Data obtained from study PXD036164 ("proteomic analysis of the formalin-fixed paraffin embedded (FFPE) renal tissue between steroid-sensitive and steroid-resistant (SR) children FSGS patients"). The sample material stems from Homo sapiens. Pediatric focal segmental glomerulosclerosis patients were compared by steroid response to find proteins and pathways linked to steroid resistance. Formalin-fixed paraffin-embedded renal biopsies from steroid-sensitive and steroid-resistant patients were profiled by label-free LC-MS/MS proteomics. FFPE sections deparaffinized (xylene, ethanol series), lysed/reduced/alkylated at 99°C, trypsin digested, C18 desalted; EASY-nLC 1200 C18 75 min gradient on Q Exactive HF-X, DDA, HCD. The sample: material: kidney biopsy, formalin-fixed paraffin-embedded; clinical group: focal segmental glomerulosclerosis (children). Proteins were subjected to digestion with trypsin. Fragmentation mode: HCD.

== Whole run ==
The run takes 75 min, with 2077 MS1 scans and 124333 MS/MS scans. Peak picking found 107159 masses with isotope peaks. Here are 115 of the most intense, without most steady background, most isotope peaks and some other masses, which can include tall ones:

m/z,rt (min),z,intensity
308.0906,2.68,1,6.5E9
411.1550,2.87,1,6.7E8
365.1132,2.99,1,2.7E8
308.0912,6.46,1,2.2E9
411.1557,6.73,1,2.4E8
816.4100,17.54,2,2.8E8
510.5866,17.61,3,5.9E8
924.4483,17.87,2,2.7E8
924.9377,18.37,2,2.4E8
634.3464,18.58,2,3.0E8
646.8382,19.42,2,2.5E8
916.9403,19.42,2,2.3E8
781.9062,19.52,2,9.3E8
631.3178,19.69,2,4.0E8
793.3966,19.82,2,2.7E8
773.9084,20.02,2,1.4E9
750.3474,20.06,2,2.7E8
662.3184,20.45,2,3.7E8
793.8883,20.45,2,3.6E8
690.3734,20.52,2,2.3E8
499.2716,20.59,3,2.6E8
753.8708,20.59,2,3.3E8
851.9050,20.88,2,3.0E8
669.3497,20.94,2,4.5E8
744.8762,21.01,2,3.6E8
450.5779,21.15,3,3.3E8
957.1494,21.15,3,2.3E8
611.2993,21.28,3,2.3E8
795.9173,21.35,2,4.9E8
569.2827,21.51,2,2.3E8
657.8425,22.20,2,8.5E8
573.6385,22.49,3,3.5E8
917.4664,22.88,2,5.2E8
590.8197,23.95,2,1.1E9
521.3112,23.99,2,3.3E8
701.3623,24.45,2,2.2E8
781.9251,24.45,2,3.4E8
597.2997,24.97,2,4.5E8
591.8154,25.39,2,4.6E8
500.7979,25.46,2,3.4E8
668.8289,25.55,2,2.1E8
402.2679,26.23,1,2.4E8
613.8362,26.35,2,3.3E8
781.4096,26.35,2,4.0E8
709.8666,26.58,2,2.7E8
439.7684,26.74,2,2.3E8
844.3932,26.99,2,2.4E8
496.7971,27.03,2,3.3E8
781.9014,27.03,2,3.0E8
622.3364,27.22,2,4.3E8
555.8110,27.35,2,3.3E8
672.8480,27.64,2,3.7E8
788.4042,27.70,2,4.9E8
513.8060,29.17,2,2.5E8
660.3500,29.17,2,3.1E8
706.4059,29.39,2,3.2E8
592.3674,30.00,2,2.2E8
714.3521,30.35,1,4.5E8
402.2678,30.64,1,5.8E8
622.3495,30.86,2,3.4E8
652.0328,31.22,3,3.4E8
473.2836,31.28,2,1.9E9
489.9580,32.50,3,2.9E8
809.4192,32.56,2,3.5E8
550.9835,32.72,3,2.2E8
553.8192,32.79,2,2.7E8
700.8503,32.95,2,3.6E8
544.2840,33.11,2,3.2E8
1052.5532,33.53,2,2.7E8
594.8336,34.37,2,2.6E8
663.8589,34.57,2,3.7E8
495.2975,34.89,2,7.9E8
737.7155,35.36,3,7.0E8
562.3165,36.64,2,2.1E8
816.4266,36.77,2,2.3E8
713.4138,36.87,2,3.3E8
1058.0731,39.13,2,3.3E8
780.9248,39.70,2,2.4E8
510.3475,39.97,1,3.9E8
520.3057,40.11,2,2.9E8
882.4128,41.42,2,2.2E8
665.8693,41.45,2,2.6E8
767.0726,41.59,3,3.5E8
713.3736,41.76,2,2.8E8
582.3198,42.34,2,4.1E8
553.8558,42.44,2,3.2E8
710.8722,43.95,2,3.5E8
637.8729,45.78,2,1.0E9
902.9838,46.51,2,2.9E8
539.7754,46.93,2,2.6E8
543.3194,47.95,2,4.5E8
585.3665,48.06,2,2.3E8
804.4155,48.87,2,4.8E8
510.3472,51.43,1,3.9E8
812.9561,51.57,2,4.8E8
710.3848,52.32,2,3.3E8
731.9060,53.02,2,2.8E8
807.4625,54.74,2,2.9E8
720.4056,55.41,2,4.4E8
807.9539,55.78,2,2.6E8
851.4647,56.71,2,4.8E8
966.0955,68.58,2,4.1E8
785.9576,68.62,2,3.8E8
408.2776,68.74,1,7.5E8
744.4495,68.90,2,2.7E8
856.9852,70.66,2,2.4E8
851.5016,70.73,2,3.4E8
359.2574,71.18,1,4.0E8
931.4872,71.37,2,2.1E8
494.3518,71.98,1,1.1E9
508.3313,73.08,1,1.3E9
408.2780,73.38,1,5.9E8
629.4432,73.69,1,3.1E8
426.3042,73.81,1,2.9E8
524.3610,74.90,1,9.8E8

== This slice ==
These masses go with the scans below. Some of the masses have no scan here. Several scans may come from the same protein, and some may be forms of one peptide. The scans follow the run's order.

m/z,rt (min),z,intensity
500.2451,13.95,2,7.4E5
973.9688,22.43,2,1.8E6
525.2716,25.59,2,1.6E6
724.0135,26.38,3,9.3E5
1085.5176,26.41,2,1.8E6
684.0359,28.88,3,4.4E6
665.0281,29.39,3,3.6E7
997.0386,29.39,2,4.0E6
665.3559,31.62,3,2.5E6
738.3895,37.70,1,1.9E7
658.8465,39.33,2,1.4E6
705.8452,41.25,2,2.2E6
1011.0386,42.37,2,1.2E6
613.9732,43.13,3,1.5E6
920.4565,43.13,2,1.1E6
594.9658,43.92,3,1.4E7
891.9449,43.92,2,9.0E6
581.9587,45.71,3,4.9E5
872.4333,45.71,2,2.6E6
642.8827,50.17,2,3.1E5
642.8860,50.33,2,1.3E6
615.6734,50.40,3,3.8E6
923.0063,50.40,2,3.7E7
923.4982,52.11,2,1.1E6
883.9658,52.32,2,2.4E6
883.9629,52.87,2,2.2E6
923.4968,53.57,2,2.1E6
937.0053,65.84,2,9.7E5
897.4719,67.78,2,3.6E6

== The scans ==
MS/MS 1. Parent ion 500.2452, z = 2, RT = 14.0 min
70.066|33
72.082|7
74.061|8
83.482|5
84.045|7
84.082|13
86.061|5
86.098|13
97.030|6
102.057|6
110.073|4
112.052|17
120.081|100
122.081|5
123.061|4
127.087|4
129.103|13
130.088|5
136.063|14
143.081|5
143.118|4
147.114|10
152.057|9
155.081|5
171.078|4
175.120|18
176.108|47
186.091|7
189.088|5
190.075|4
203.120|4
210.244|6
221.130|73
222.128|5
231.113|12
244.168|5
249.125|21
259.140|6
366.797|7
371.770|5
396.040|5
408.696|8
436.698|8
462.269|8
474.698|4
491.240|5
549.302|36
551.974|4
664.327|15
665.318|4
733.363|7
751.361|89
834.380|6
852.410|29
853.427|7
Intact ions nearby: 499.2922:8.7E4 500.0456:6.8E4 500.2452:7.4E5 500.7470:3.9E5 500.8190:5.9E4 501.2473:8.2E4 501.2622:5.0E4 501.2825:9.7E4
Ranked matches:
1. FTSDSSVTR	0.99
Protein: Cubilin (CUBN, O60494)
Peak labels: 120.081: immonium F, 751.361: y7, 221.130: a2, 549.302: y5, 852.410: y8, 249.125: b2, 175.120: y1, 664.327: y6, 231.113: b2-H2O, 74.061: immonium T, 462.269: y4, 72.082: immonium V, 259.140: y2-NH3, 189.088: int(TS), 491.240: precursor-H2O 2+, 171.078: int(TS-H2O)

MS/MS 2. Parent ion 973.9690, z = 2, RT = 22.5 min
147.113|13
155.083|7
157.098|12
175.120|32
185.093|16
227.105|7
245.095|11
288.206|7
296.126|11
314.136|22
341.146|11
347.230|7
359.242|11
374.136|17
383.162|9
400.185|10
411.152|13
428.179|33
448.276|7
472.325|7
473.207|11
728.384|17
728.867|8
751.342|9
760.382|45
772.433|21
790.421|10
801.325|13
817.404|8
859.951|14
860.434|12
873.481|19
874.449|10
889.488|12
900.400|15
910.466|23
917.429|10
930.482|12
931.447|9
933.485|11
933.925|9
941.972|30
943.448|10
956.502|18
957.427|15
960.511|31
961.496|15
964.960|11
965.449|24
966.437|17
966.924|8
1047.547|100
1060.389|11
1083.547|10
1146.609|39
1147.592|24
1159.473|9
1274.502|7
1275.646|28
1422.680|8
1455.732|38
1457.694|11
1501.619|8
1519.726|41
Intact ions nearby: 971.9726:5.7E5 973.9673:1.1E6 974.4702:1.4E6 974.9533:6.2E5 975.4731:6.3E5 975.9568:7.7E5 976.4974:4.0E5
Ranked matches:
1. SPENPM[Oxidation]Q[Deamidated]VSSTGNELAIR	0.90
2. SPENP[Oxidation]MQ[Deamidated]VSSTGNELAIR	0.10
Too few site-determining ions to place the modification firmly.
Protein: Cubilin (CUBN, O60494)
Peak labels under the best match: 1047.547: y10, 760.382: y14 2+, 1519.726: y14, 1146.609: y11, 428.179: b4, 175.120: y1, 960.511: y9, 1275.646: y12, 965.449: precursor-NH3 2+, 314.136: b3, 772.433: y7, 873.481: y8, 374.136: int(PM[Oxidation]Q[Deamidated]), 185.093: b2, 411.152: b4-NH3, 157.098: a2, 473.207: int(PM[Oxidation]Q[Deamidated]V), 964.960: precursor-H2O 2+, 341.146: int(PEN), 296.126: b3-H2O, 245.095: int(PM[Oxidation]), 359.242: y3, 400.185: a4, 1422.680: y13, 817.404: y15 2+, 227.105: int(PE), 288.206: y2, 472.325: y4

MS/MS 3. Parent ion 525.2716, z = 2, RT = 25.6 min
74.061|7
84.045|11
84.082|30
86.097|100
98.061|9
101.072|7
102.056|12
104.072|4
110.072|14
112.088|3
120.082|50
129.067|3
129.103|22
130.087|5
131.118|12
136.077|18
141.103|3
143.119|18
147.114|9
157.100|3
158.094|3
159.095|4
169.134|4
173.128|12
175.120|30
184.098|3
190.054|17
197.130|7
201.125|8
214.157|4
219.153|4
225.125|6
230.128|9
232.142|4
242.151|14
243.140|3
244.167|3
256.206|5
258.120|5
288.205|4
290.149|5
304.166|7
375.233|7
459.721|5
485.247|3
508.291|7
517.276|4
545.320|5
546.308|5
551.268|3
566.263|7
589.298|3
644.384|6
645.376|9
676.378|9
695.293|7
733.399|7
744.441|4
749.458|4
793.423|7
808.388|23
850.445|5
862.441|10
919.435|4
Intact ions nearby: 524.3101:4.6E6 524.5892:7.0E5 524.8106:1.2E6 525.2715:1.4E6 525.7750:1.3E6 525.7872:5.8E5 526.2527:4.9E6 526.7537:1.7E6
Ranked matches:
1. IQLQ[Deamidated]FEDR	0.99
Protein: Cubilin (CUBN, O60494)
Peak labels: 86.097: immonium L/I, 120.082: immonium F, 175.120: y1, 808.388: y6, 242.151: b2, 102.056: immonium E, 84.045: immonium E-H2O, 566.263: y4, 101.072: immonium Q, 695.293: y5, 225.125: b2-NH3, 290.149: y2, 459.721: y7-H2O 2+, 919.435: y7-NH3, 214.157: a2, 112.088: immonium R-NH3, 158.094: y1-NH3

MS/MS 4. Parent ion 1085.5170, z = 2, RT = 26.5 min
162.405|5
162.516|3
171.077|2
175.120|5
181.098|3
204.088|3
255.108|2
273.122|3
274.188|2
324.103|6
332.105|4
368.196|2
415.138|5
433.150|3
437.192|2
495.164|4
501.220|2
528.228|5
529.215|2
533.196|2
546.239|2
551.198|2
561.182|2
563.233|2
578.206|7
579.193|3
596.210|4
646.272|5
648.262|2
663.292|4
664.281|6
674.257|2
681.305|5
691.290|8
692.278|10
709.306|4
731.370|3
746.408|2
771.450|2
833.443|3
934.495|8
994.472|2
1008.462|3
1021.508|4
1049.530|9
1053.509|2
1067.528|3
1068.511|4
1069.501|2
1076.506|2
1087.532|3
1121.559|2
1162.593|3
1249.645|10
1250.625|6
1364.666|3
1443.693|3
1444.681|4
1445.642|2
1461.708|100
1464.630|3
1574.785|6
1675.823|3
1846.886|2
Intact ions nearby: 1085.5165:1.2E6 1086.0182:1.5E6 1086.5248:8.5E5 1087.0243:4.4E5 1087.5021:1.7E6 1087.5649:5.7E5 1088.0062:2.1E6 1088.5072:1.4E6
Ranked matches:
1. YC[Carbamidomethyl]GNTIPDSIDTSSNTAVVR	0.99
Protein: Cubilin (CUBN, O60494)
Peak labels: 1461.708: y14, 1249.645: y12, 692.278: b6-NH3, 1049.530: y10, 934.495: y9, 691.290: b6-H2O, 578.206: b5-H2O, 324.103: b2, 1574.785: y15, 528.228: int(PDSID), 681.305: a6, 175.120: y1, 1444.681: y14-NH3, 495.164: b4, 596.210: b5, 332.105: int(C[Carbamidomethyl]GN), 709.306: b6, 1443.693: y14-H2O, 579.193: b5-NH3, 433.150: int(C[Carbamidomethyl]GNT), 833.443: y8, 1675.823: y16, 1364.666: y13, 1162.593: y11, 731.370: y14 2+, 1076.506: precursor-H2O 2+, 1846.886: y18, 746.408: y7, 274.188: y2

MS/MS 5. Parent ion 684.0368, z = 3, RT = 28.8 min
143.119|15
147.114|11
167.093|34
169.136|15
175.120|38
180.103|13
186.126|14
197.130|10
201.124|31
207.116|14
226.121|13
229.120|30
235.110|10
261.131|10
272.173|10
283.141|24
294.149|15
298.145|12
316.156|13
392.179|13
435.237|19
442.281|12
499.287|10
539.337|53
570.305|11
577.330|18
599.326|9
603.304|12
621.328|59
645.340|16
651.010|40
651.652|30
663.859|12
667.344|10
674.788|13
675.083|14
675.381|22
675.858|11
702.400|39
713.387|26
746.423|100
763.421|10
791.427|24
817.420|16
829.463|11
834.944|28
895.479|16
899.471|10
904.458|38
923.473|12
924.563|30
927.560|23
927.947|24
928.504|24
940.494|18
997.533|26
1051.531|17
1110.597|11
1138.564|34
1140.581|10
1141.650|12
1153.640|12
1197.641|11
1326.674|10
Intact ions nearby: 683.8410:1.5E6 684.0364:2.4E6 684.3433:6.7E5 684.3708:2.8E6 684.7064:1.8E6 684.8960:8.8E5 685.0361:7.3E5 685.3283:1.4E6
Ranked matches:
1. VPGQSGVVESIGH[Carbamidomethyl]PTLPYR	0.90
Protein: Cubilin (CUBN, O60494)
Peak labels: 746.423: y6, 651.010: y18 3+, 175.120: y1, 834.944: y15 2+, 997.533: y8, 713.387: y12 2+, 791.427: y14 2+, 283.141: int(PGQ), 435.237: y3, 940.494: y7, 169.136: a2, 923.473: y7-NH3, 1197.641: y10, 1110.597: b12, 197.130: b2, 1326.674: y11, 599.326: y10 2+

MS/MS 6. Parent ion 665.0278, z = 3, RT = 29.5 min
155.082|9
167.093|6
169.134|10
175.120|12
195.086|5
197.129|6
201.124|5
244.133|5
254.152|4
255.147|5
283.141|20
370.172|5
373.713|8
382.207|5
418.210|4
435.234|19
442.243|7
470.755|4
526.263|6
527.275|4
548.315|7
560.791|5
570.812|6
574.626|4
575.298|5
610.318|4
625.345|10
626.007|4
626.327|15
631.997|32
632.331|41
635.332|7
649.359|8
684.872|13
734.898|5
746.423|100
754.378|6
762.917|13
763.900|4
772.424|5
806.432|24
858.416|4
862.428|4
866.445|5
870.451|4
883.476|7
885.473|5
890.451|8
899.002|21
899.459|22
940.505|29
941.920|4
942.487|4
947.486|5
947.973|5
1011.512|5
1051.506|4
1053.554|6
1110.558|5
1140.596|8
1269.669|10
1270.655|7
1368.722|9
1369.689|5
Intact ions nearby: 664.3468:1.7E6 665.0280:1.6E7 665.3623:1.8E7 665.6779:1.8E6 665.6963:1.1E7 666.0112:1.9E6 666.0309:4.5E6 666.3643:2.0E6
Relative to scan 5, the neutral mass is about 57.03 Da lighter. Shared peaks include scan 5's b2, y1, y3 and y6. Shifted by that mass, divided by the ion's charge: scan 5's b12 to 1053.554 (b11 here), y7 to 883.476, y8 to 940.505, y10 to 1140.596, y10 2+ to 570.812.
Ranked matches:
1. VPGQSGVVESIGHPTLPYR	0.99
Protein: Cubilin (CUBN, O60494)
Peak labels: 746.423: y6, 632.331: y5-NH3, 631.997: y18 3+, 940.505: y8, 806.432: y15 2+, 283.141: int(PGQ), 435.234: y3, 626.327: y11-H2O 2+, 684.872: y12 2+, 762.917: y14 2+, 175.120: y1, 169.134: a2, 1269.669: y11, 1368.722: y12, 155.082: int(PG), 1140.596: y10, 373.713: y6 2+, 890.451: y17-NH3 2+, 649.359: y5, 548.315: y4, 883.476: y7, 442.243: y7 2+, 635.332: y11 2+, 197.129: b2, 1053.554: b11, 167.093: int(GH-CO), 570.812: y10 2+, 526.263: b6, 947.486: y18 2+, 201.124: int(SI), 195.086: int(GH), 866.445: y7-NH3, 1110.558: b12, 382.207: b4, 370.172: int(PGQS), 870.451: y16 2+, 418.210: y3-NH3, 470.755: y8 2+, 254.152: b3

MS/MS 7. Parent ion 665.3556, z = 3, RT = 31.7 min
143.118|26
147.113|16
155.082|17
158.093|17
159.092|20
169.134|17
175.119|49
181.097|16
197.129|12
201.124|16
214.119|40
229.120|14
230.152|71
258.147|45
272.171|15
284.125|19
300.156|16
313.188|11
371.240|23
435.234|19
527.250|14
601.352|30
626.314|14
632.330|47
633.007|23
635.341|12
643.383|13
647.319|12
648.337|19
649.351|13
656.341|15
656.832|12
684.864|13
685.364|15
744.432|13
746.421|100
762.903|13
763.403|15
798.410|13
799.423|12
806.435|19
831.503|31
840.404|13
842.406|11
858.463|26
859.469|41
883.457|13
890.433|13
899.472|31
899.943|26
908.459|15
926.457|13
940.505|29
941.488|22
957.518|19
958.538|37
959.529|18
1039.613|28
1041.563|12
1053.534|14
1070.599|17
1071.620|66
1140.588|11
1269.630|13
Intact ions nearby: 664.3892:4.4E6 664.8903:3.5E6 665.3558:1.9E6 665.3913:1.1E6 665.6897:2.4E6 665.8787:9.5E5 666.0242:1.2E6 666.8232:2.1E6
Relative to scan 6, the neutral mass is about 0.98 Da heavier. The peaks in common include scan 6's y1, y3, y6, y8, y11 2+, y12 2+, y14 2+ and y15 2+. Moved by the same mass: that scan's b6 to 527.250.
Ranked matches:
1. VPGQ[Deamidated]SGVVESIGHPTLPYR	0.95
Protein: Cubilin (CUBN, O60494)
Peak labels: 746.421: y6, 175.119: y1, 632.330: y5-NH3, 258.147: int(SIG), 899.472: y17 2+, 940.505: y8, 806.435: y15 2+, 284.125: int(PGQ[Deamidated]), 435.234: y3, 169.134: a2, 158.093: y1-NH3, 763.403: y14 2+ isotope, 685.364: y12 2+ isotope, 527.250: b6, 626.314: b7, 684.864: y12 2+, 762.903: y14 2+, 635.341: y11 2+, 197.129: b2

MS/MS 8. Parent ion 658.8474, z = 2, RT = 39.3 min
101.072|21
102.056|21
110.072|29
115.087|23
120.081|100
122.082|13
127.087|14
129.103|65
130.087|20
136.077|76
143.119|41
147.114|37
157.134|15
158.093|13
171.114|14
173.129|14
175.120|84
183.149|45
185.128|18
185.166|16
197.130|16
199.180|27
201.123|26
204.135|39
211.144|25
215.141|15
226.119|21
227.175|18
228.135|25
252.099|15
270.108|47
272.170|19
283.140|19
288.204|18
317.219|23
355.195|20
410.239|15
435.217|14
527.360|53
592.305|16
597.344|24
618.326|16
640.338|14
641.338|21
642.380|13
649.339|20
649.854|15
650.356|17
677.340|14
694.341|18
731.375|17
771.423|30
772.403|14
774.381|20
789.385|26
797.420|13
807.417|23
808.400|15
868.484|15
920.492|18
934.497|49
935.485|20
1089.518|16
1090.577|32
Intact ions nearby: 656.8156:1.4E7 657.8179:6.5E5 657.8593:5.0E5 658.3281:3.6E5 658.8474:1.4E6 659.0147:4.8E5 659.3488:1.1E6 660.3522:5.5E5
Ranked matches:
1. DGPLYQ[Deamidated]DPLLGK	0.99
Protein: Cubilin (CUBN, O60494)
Peak labels: 136.077: immonium Y, 129.103: y1-H2O, 527.360: y5, 934.497: y8, 270.108: b3, 204.135: y2, 147.114: y1, 771.423: y7, 317.219: y3, 130.087: y1-NH3, 252.099: b3-H2O, 642.380: y6

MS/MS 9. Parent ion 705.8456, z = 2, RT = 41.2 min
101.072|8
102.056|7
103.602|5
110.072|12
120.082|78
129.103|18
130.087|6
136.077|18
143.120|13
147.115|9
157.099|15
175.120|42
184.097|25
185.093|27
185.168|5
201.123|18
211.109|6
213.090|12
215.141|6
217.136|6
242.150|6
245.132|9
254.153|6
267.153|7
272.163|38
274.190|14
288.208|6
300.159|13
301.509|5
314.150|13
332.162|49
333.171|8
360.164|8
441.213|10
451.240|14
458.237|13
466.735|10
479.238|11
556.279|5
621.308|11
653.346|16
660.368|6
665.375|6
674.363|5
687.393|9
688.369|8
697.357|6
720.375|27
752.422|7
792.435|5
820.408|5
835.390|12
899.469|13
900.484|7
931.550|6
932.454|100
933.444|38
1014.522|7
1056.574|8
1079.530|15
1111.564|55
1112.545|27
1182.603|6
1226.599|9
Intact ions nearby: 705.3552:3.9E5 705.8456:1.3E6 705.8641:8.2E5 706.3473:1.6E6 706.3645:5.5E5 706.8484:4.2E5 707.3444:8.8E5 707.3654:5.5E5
Ranked matches:
1. SPFFPN[Deamidated]VYPGER	0.99
Protein: Cubilin (CUBN, O60494)
Peak labels: 932.454: y8, 120.082: immonium F, 332.162: b3, 175.120: y1, 720.375: y6, 185.093: b2, 136.077: immonium Y, 1079.530: y9, 157.099: a2, 451.240: a4, 458.237: y4, 314.150: b3-H2O, 835.390: y7, 213.090: int(PN[Deamidated]), 621.308: y5, 479.238: b4, 441.213: y4-NH3, 466.735: y8 2+, 245.132: int(PF), 1226.599: y10, 102.056: immonium E, 217.136: int(PF-CO)

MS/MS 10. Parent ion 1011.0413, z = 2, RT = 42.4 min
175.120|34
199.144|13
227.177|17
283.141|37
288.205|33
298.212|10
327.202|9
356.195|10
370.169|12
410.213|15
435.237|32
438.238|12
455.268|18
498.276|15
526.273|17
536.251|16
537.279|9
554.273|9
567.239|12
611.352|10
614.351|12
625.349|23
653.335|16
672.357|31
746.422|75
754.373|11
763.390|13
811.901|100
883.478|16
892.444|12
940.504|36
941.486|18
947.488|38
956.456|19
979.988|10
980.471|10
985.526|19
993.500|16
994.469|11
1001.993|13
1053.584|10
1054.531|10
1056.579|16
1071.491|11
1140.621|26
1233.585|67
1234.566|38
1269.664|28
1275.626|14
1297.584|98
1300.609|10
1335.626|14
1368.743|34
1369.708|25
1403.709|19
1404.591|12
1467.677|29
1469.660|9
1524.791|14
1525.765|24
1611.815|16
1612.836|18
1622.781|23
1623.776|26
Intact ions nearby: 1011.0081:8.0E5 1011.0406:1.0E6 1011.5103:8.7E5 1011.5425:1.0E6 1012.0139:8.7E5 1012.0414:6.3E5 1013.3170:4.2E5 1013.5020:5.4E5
Compared with scan 6, this peptide measures about 28.01 Da heavier. Shared peaks include scan 6's y3, y6, y7, y8, y10, y11, y12 and y18 2+.
Ranked matches:
1. [Formyl]-VPGQSGVVESIGHPTLPYR	0.90
Protein: Cubilin (CUBN, O60494)
Peak labels: 746.422: y6, 947.488: y18 2+, 283.141: int(PGQ), 940.504: y8, 175.120: y1, 1368.743: y12, 435.237: y3, 1269.664: y11, 1140.621: y10, 536.251: b6-H2O, 653.335: b7, 883.478: y7, 1275.626: b13, 1524.791: y14, 1053.584: y9

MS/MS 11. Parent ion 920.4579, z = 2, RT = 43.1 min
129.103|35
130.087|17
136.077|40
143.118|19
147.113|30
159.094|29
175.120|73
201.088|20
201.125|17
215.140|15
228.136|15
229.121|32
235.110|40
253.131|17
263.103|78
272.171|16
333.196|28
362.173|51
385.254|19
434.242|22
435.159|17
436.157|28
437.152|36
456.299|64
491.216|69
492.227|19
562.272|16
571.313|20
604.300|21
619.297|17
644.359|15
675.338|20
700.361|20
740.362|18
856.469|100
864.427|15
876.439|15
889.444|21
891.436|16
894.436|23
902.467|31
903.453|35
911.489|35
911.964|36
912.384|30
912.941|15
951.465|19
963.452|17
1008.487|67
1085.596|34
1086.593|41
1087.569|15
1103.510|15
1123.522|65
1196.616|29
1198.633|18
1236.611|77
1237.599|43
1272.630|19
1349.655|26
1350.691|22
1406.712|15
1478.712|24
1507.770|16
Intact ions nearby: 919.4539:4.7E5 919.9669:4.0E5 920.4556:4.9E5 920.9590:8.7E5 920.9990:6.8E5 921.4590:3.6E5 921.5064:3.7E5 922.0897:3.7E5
Ranked matches:
1. DFVEILDGGH[Carbamidomethyl]EDAPLR	0.85
Protein: Cubilin (CUBN, O60494)
Peak labels: 263.103: b2, 1236.611: y11, 175.120: y1, 491.216: b4, 1008.487: y9, 1123.522: y10, 456.299: y4, 362.173: b3, 235.110: a2, 229.121: int(VE), 1349.655: y12, 1478.712: y13, 894.436: y7, 604.300: b5, 889.444: b8, 675.338: y12 2+, 700.361: y6, 571.313: y5, 385.254: y3, 951.465: y8, 201.125: int(VE-CO), 876.439: y7-H2O

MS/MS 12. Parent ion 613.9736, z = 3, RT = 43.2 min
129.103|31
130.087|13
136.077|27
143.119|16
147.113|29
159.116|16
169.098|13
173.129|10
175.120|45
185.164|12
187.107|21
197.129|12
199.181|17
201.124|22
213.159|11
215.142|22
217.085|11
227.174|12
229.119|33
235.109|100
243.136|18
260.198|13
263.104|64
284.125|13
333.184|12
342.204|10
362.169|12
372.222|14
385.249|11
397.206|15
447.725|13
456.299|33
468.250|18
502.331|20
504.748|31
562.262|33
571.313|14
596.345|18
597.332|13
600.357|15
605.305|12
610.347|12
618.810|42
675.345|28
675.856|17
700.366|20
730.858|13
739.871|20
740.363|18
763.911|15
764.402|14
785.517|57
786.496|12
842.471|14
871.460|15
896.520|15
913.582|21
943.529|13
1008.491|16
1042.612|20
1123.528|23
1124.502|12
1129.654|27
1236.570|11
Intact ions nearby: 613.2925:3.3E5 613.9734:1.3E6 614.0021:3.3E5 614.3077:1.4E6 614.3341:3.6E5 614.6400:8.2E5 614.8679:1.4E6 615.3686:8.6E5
Same neutral mass as scan 11, in a different charge state and at about the same time. Shared peaks include that scan's y1, y3, y4, y5, y6, y9, y10 and y12 2+.
Ranked matches:
1. DFVEILDGGH[Carbamidomethyl]EDAPLR	0.75
Protein: Cubilin (CUBN, O60494), if the peptide is right
Peak labels: 235.109: a2, 263.104: b2, 175.120: y1, 618.810: y11 2+, 456.299: y4, 562.262: y10 2+, 504.748: y9 2+, 675.345: y12 2+, 1123.528: y10, 700.366: y6, 739.871: y13 2+, 1008.491: y9, 571.313: y5, 730.858: y13-H2O 2+, 447.725: y7 2+, 284.125: int(DAP), 362.169: b3, 385.249: y3, 342.204: int(VEI)

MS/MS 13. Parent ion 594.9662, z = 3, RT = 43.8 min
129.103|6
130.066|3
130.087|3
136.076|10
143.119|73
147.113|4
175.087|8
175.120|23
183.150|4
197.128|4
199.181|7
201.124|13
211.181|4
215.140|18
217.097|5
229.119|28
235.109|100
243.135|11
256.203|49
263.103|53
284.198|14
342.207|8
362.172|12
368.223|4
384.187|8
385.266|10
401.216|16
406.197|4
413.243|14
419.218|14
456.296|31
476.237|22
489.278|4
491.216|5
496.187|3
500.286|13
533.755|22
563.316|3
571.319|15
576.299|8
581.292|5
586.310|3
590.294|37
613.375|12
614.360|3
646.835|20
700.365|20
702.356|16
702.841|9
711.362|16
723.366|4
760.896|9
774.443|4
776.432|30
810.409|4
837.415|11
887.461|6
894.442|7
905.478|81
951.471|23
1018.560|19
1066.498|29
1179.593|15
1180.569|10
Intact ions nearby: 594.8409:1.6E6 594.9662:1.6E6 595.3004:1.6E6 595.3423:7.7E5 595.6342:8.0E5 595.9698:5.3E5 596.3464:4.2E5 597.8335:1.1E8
Against scan 11, this peptide measures about 57.02 Da lighter. Shared peaks include scan 11's b2, b3, b4, y1, y4, y5 and y6. Shifted by that mass: scan 11's y7 to 837.415, y8 to 894.442, y9 to 951.471, y10 to 1066.498, y11 to 1179.593.
Ranked matches:
1. DFVEILDGGHEDAPLR	0.99
Protein: Cubilin (CUBN, O60494)
Peak labels: 235.109: a2, 263.103: b2, 590.294: y11 2+, 456.296: y4, 1066.498: y10, 229.119: int(VE), 951.471: y9, 175.120: y1, 533.755: y10 2+, 476.237: y9 2+, 646.835: y12 2+, 700.365: y6, 215.140: int(EI-CO), 711.362: y13 2+, 702.356: y13-H2O 2+, 1179.593: y11, 571.319: y5, 419.218: y7 2+, 201.124: int(VE-CO), 362.172: b3, 837.415: y7, 243.135: int(EI), 702.841: y13-NH3 2+, 760.896: y14 2+, 894.442: y8, 491.216: b4, 581.292: y11-H2O 2+

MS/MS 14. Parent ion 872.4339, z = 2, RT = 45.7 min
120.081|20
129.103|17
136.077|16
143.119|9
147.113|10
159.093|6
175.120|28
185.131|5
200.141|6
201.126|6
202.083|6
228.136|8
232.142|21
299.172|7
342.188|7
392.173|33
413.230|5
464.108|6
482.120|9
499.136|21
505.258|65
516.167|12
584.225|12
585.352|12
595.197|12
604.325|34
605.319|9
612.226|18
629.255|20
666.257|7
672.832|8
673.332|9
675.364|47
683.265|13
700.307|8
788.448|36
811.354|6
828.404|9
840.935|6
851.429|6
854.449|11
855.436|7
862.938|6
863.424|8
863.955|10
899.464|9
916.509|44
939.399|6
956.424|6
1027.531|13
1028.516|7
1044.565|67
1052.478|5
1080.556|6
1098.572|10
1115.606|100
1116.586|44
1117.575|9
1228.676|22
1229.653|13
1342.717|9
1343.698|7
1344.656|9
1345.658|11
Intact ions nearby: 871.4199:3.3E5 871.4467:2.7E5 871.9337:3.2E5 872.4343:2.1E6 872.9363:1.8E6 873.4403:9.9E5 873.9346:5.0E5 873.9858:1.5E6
Ranked matches:
1. DGDNNLAQQLAVLC[Carbamidomethyl]GR	0.99
Protein: Cubilin (CUBN, O60494)
Peak labels: 1115.606: y10, 1044.565: y9, 505.258: y4, 675.364: y6, 916.509: y8, 788.448: y7, 604.325: y5, 392.173: y3, 175.120: y1, 1228.676: y11, 232.142: y2, 629.255: b6, 612.226: b6-NH3, 1027.531: y9-NH3, 683.265: b7-NH3, 516.167: b5, 1098.572: y10-NH3, 863.424: precursor-H2O 2+, 228.136: int(NL), 299.172: int(NLA), 200.141: int(NL-CO), 1052.478: b10-NH3, 185.131: int(LA)

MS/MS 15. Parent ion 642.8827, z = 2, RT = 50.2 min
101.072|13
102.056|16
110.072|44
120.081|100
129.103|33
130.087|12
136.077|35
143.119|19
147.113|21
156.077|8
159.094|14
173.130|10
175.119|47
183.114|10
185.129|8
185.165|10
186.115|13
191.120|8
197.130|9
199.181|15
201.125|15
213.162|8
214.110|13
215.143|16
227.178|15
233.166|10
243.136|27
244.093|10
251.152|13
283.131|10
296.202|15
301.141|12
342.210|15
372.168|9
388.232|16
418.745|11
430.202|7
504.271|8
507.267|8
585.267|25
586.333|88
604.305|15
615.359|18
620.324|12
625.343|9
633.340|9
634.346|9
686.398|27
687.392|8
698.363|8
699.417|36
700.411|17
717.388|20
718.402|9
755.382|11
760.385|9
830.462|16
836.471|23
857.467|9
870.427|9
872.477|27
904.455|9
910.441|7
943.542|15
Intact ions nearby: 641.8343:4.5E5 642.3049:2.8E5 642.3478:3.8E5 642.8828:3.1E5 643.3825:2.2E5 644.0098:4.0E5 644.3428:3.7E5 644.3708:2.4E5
Ranked matches:
1. LQ[Deamidated]VLLLTDGVGR	0.90
Protein: Cubilin (CUBN, O60494)
Peak labels: 586.333: y11 2+, 175.119: y1, 243.136: b2, 717.388: y7, 215.143: a2, 830.462: y8, 388.232: y4, 604.305: y6, 943.542: y9

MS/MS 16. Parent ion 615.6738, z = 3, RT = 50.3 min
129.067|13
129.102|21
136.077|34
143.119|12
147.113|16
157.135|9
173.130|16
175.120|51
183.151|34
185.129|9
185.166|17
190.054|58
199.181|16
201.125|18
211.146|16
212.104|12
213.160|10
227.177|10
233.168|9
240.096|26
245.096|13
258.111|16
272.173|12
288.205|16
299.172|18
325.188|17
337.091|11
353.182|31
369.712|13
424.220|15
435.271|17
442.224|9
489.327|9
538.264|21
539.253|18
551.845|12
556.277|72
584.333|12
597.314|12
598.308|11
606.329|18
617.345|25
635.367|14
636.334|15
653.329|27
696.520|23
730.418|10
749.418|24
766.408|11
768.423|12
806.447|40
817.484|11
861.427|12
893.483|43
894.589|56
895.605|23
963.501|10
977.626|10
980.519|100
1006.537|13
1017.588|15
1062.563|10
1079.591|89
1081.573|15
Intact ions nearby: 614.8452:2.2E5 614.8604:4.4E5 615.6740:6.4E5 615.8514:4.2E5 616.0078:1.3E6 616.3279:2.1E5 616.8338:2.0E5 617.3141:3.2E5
Ranked matches:
1. EQLANPIVSSGNSLFLR	0.99
Protein: Cubilin (CUBN, O60494)
Peak labels: 980.519: y9, 1079.591: y10, 556.277: b5, 175.120: y1, 893.483: y8, 806.447: y7, 183.151: int(PI-CO), 353.182: b3-H2O, 653.329: b6, 240.096: b2-H2O, 749.418: y6, 538.264: b5-H2O, 539.253: b5-NH3, 299.172: int(LAN), 201.125: int(SL), 185.166: int(IV-CO), 435.271: y3, 325.188: int(NPI), 288.205: y2, 211.146: int(PI), 173.130: int(SL-CO), 258.111: b2, 424.220: b4-H2O, 212.104: int(NP), 766.408: b7, 963.501: y9-NH3, 1062.563: y10-NH3, 213.160: int(IV), 185.129: int(LA), 442.224: b4, 157.135: int(LA-CO)

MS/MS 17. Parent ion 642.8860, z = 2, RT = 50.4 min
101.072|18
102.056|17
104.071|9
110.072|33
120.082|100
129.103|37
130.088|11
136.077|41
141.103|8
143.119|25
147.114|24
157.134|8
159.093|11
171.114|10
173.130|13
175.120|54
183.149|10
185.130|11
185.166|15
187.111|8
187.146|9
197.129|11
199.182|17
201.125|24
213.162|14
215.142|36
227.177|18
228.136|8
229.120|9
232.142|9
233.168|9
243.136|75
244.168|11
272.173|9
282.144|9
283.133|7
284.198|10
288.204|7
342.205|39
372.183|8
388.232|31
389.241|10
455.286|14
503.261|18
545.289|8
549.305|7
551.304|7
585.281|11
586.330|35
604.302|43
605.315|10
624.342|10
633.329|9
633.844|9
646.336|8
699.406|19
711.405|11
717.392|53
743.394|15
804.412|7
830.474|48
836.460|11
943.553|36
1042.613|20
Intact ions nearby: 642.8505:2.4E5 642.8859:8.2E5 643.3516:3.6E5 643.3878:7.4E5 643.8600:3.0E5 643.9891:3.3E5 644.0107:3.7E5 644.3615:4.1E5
The same precursor as scan 15 and at about the same time. Recurring here: that scan's b2, y1, y4, y6, y7, y8, y9 and y11 2+.
Ranked matches:
1. LQ[Deamidated]VLLLTDGVGR	0.99
Protein: Cubilin (CUBN, O60494)
Peak labels: 243.136: b2, 175.120: y1, 717.392: y7, 830.474: y8, 604.302: y6, 342.205: b3, 215.142: a2, 943.553: y9, 586.330: y11 2+, 388.232: y4, 201.125: int(Q[Deamidated]V-CO), 1042.613: y10, 503.261: y5, 227.177: int(LL), 199.182: int(LL-CO), 185.166: int(VL-CO), 213.162: int(VL), 455.286: b4, 232.142: y2, 229.120: int(Q[Deamidated]V)

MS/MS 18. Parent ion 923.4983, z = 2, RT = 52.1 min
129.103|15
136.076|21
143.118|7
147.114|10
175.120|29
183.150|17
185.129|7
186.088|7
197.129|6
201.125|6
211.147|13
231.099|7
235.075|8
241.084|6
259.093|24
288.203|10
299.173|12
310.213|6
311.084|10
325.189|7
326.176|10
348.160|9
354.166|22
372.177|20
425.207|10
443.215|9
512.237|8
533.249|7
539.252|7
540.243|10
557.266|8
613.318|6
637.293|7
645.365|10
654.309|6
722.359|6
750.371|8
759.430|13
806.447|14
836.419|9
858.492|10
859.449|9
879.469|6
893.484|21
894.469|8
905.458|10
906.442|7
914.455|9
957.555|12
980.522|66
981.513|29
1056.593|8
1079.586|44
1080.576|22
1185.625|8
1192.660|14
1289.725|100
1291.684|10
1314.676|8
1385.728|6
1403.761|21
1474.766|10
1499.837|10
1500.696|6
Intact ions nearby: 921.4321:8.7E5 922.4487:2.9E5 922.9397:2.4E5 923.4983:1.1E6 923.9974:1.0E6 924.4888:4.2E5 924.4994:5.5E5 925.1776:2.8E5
Against scan 16, this peptide measures about 0.98 Da heavier. The peaks in common include scan 16's y1, y2, y7, y8, y9 and y10. Moved by the same mass: that scan's b2 to 259.093, b4 to 443.215, b6 to 654.309.
Ranked matches:
1. EQ[Deamidated]LANPIVSSGNSLFLR	0.98
Protein: Cubilin (CUBN, O60494)
Peak labels: 1289.725: y12, 980.522: y9, 1079.586: y10, 175.120: y1, 259.093: b2, 354.166: b3-H2O, 1403.761: y13, 893.484: y8, 372.177: b3, 1192.660: y11, 806.447: y7, 299.173: int(LAN), 288.203: y2, 425.207: b4-H2O, 645.365: y12 2+, 443.215: b4, 750.371: b7-NH3, 231.099: a2, 185.129: int(LA), 539.252: b5-H2O, 186.088: int(AN), 325.189: int(NPI), 241.084: b2-H2O, 654.309: b6, 201.125: int(SL), 310.213: int(PIV)

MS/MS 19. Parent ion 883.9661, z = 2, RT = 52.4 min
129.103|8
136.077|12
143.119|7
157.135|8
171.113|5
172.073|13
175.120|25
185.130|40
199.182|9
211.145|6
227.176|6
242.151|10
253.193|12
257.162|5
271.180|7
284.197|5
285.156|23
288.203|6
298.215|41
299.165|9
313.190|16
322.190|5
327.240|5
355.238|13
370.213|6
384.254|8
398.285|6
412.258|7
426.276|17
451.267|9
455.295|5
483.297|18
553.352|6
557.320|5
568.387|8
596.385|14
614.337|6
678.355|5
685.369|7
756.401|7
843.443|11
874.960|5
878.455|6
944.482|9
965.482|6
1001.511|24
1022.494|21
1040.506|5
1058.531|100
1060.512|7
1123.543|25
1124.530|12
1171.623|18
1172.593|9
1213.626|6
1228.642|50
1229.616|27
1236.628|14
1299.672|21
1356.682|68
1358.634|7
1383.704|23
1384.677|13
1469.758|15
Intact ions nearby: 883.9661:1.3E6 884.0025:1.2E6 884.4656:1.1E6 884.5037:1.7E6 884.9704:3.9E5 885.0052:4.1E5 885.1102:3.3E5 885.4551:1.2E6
Ranked matches:
1. GNLVFLTGSAQ[Deamidated]NIEFR	0.90
2. GNLVFLTGSAQN[Deamidated]IEFR	0.05
Too few site-determining ions to place the modification firmly.
Protein: Cubilin (CUBN, O60494)
Peak labels under the best match: 175.120: y1, 1123.543: y10, 285.156: b3, 1383.704: y12, 1022.494: y9, 1299.672: b13-NH3, 1236.628: y11, 172.073: b2, 965.482: y8, 257.162: a3, 322.190: y2, 874.960: precursor-H2O 2+, 678.355: y5

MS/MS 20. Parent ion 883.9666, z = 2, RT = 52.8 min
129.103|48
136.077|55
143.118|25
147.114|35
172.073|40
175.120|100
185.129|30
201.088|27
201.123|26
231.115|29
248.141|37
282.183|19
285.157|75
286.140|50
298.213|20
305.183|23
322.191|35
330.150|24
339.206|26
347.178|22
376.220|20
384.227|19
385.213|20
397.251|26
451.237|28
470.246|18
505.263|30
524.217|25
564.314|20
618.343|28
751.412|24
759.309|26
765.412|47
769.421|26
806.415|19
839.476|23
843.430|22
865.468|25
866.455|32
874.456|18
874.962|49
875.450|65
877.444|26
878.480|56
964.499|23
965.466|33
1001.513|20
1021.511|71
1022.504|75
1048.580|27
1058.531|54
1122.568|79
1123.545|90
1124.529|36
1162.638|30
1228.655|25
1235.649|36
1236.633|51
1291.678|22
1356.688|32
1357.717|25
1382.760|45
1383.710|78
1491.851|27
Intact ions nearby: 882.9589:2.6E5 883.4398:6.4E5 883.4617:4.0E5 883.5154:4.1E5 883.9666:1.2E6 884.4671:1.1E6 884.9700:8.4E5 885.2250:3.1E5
Same neutral mass and time as scan 19, whose b2, b3, y2, y8, y9, y10, y11 and y12 recur. So this is probably the same peptide, although on its own this scan gives no match.
Ranked matches: not identified

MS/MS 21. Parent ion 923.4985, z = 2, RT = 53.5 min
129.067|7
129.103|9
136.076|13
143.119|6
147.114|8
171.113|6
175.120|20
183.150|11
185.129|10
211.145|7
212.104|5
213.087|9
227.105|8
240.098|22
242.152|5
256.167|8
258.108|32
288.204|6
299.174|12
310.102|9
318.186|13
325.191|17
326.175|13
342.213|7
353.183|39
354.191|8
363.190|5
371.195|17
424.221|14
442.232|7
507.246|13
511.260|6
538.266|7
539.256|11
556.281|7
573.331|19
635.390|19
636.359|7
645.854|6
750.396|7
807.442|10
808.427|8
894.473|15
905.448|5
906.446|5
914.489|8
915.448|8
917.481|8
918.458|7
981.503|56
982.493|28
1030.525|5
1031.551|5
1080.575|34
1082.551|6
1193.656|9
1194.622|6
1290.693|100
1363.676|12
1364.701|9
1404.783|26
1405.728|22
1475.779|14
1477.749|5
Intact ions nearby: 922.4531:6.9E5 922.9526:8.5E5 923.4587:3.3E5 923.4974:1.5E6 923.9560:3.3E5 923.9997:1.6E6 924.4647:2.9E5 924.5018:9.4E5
Compared with scan 16, the neutral mass is about 0.98 Da heavier. Shared peaks include scan 16's b2, b4, b5, y1 and y2. Moved by the same mass: that scan's y7 to 807.442, y8 to 894.473, y9 to 981.503, y10 to 1080.575.
Ranked matches:
1. EQLANPIVSSGN[Deamidated]SLFLR	0.98
Protein: Cubilin (CUBN, O60494)
Peak labels: 981.503: y9, 353.183: b3-H2O, 1080.575: y10, 258.108: b2, 240.098: b2-H2O, 175.120: y1, 635.390: y5, 325.191: int(NPI), 371.195: b3, 894.473: y8, 1475.779: y14, 424.221: b4-H2O, 299.174: int(LAN), 183.150: int(PI-CO), 185.129: int(LA), 807.442: y7, 1193.656: y11, 914.489: precursor-H2O 2+, 211.145: int(PI), 556.281: b5, 538.266: b5-H2O, 442.232: b4, 288.204: y2, 645.854: y12 2+, 242.152: int(QL), 212.104: int(NP)

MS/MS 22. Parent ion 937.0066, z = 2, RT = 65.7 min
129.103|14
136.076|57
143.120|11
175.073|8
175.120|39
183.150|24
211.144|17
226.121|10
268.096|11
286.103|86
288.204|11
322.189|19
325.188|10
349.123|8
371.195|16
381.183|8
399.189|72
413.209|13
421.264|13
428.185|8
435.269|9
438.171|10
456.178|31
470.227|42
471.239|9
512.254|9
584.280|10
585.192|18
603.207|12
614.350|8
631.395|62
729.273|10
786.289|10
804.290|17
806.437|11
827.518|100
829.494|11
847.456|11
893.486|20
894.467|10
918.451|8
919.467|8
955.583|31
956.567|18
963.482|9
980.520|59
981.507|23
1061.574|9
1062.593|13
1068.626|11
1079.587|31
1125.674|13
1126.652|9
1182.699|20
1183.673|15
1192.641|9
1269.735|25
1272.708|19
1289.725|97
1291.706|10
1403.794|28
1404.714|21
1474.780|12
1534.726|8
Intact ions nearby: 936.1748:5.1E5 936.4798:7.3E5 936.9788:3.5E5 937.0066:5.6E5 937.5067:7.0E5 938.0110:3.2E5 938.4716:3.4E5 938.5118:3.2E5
Relative to scan 16, this peptide measures about 28.00 Da heavier. Shared peaks include that scan's y1, y2, y3 and y10. Moved by the same mass: that scan's b2 to 286.103, b4 to 470.227.
Ranked matches:
1. [Formyl]-EQLANPIVSSGNSLFLR	0.90
Protein: Cubilin (CUBN, O60494)
Peak labels: 1289.725: y12, 286.103: b2, 399.189: b3, 980.520: b9, 470.227: b4, 175.120: y1, 1079.587: y10, 183.150: int(PI-CO), 893.486: b8, 1272.708: y12-NH3, 211.144: int(PI), 371.195: a3, 268.096: b2-H2O, 288.204: y2, 325.188: int(NPI), 435.269: y3, 1061.574: y10-H2O, 963.482: b9-NH3, 381.183: b3-H2O, 175.073: int(SS)

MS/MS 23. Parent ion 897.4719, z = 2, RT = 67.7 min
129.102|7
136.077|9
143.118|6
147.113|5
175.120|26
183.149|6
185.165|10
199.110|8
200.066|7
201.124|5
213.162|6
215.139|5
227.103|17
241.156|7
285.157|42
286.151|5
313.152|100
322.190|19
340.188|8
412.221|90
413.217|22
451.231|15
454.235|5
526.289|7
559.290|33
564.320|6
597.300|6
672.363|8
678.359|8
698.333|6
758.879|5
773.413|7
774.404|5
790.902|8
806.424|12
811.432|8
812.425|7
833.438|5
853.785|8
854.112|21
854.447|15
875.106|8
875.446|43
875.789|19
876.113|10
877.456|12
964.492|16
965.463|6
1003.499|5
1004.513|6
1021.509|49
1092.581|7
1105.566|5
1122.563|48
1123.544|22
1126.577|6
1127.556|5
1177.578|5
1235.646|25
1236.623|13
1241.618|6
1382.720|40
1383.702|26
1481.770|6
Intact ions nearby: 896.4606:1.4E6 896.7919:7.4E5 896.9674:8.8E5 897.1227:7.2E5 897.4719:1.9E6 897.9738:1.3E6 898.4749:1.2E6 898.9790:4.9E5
Compared with scan 19, this peptide measures about 27.01 Da heavier. Shared peaks include scan 19's y1, y2 and y5.
Ranked matches:
1. [Formyl]-GNLVFLTGSAQNIEFR	0.90
Protein: Cubilin (CUBN, O60494)
Peak labels: 313.152: b3, 412.221: b4, 1021.509: y9, 1122.563: y10, 285.157: a3, 1382.720: y12, 559.290: b5, 175.120: y1, 1235.646: y11, 322.190: y2, 964.492: y8, 451.231: y3, 806.424: y6, 877.456: y7, 185.165: int(LV-CO), 678.359: y5, 672.363: b6, 812.425: b8-H2O, 200.066: b2, 773.413: b7, 213.162: int(LV), 564.320: y4, 1481.770: y13, 215.139: int(LT), 1003.499: y9-H2O

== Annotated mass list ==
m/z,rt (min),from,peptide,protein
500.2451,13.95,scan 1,FTSDSSVTR,CUBN
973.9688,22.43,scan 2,SPENPM[Oxidation]Q[Deamidated]VSSTGNELAIR (site uncertain),CUBN
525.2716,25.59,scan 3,IQLQ[Deamidated]FEDR,CUBN
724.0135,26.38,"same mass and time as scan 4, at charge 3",YC[Carbamidomethyl]GNTIPDSIDTSSNTAVVR,CUBN
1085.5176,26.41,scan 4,YC[Carbamidomethyl]GNTIPDSIDTSSNTAVVR,CUBN
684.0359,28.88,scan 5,VPGQSGVVESIGH[Carbamidomethyl]PTLPYR,CUBN
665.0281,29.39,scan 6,VPGQSGVVESIGHPTLPYR,CUBN
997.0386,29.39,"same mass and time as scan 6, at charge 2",VPGQSGVVESIGHPTLPYR,CUBN
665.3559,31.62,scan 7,VPGQ[Deamidated]SGVVESIGHPTLPYR,CUBN
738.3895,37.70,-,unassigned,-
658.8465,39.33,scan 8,DGPLYQ[Deamidated]DPLLGK,CUBN
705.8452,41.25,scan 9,SPFFPN[Deamidated]VYPGER,CUBN
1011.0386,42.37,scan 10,[Formyl]-VPGQSGVVESIGHPTLPYR,CUBN
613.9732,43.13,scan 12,DFVEILDGGH[Carbamidomethyl]EDAPLR (uncertain),"CUBN, if the peptide is right"
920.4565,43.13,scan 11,DFVEILDGGH[Carbamidomethyl]EDAPLR,CUBN
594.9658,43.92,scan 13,DFVEILDGGHEDAPLR,CUBN
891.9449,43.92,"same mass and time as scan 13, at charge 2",DFVEILDGGHEDAPLR,CUBN
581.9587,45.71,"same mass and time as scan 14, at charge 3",DGDNNLAQQLAVLC[Carbamidomethyl]GR,CUBN
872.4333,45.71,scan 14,DGDNNLAQQLAVLC[Carbamidomethyl]GR,CUBN
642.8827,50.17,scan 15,LQ[Deamidated]VLLLTDGVGR,CUBN
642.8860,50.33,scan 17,LQ[Deamidated]VLLLTDGVGR,CUBN
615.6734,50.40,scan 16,EQLANPIVSSGNSLFLR,CUBN
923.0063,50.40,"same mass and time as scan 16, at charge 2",EQLANPIVSSGNSLFLR,CUBN
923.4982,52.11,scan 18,EQ[Deamidated]LANPIVSSGNSLFLR,CUBN
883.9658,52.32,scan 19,GNLVFLTGSAQ[Deamidated]NIEFR (site uncertain),CUBN
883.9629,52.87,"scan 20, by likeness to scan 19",GNLVFLTGSAQ[Deamidated]NIEFR (site uncertain),CUBN
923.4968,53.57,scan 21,EQLANPIVSSGN[Deamidated]SLFLR,CUBN
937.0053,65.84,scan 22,[Formyl]-EQLANPIVSSGNSLFLR,CUBN
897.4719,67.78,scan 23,[Formyl]-GNLVFLTGSAQNIEFR,CUBN

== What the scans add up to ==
- Scans 1, 2, 3, 4, 5, 6, 7, 8, 9, 10, 11, 13, 14, 15, 16, 17, 18, 19, 21, 22 and 23: 12 peptides of Cubilin (CUBN, O60494). These scans cover residues 49-64, 652-663, 829-840, 1366-1377, 1470-1487, 1584-1600, 1678-1693, 2041-2056, 2073-2081, 2259-2266, 2340-2358 and 2410-2429 of its 3623 residues. Scan 12 may belong here too.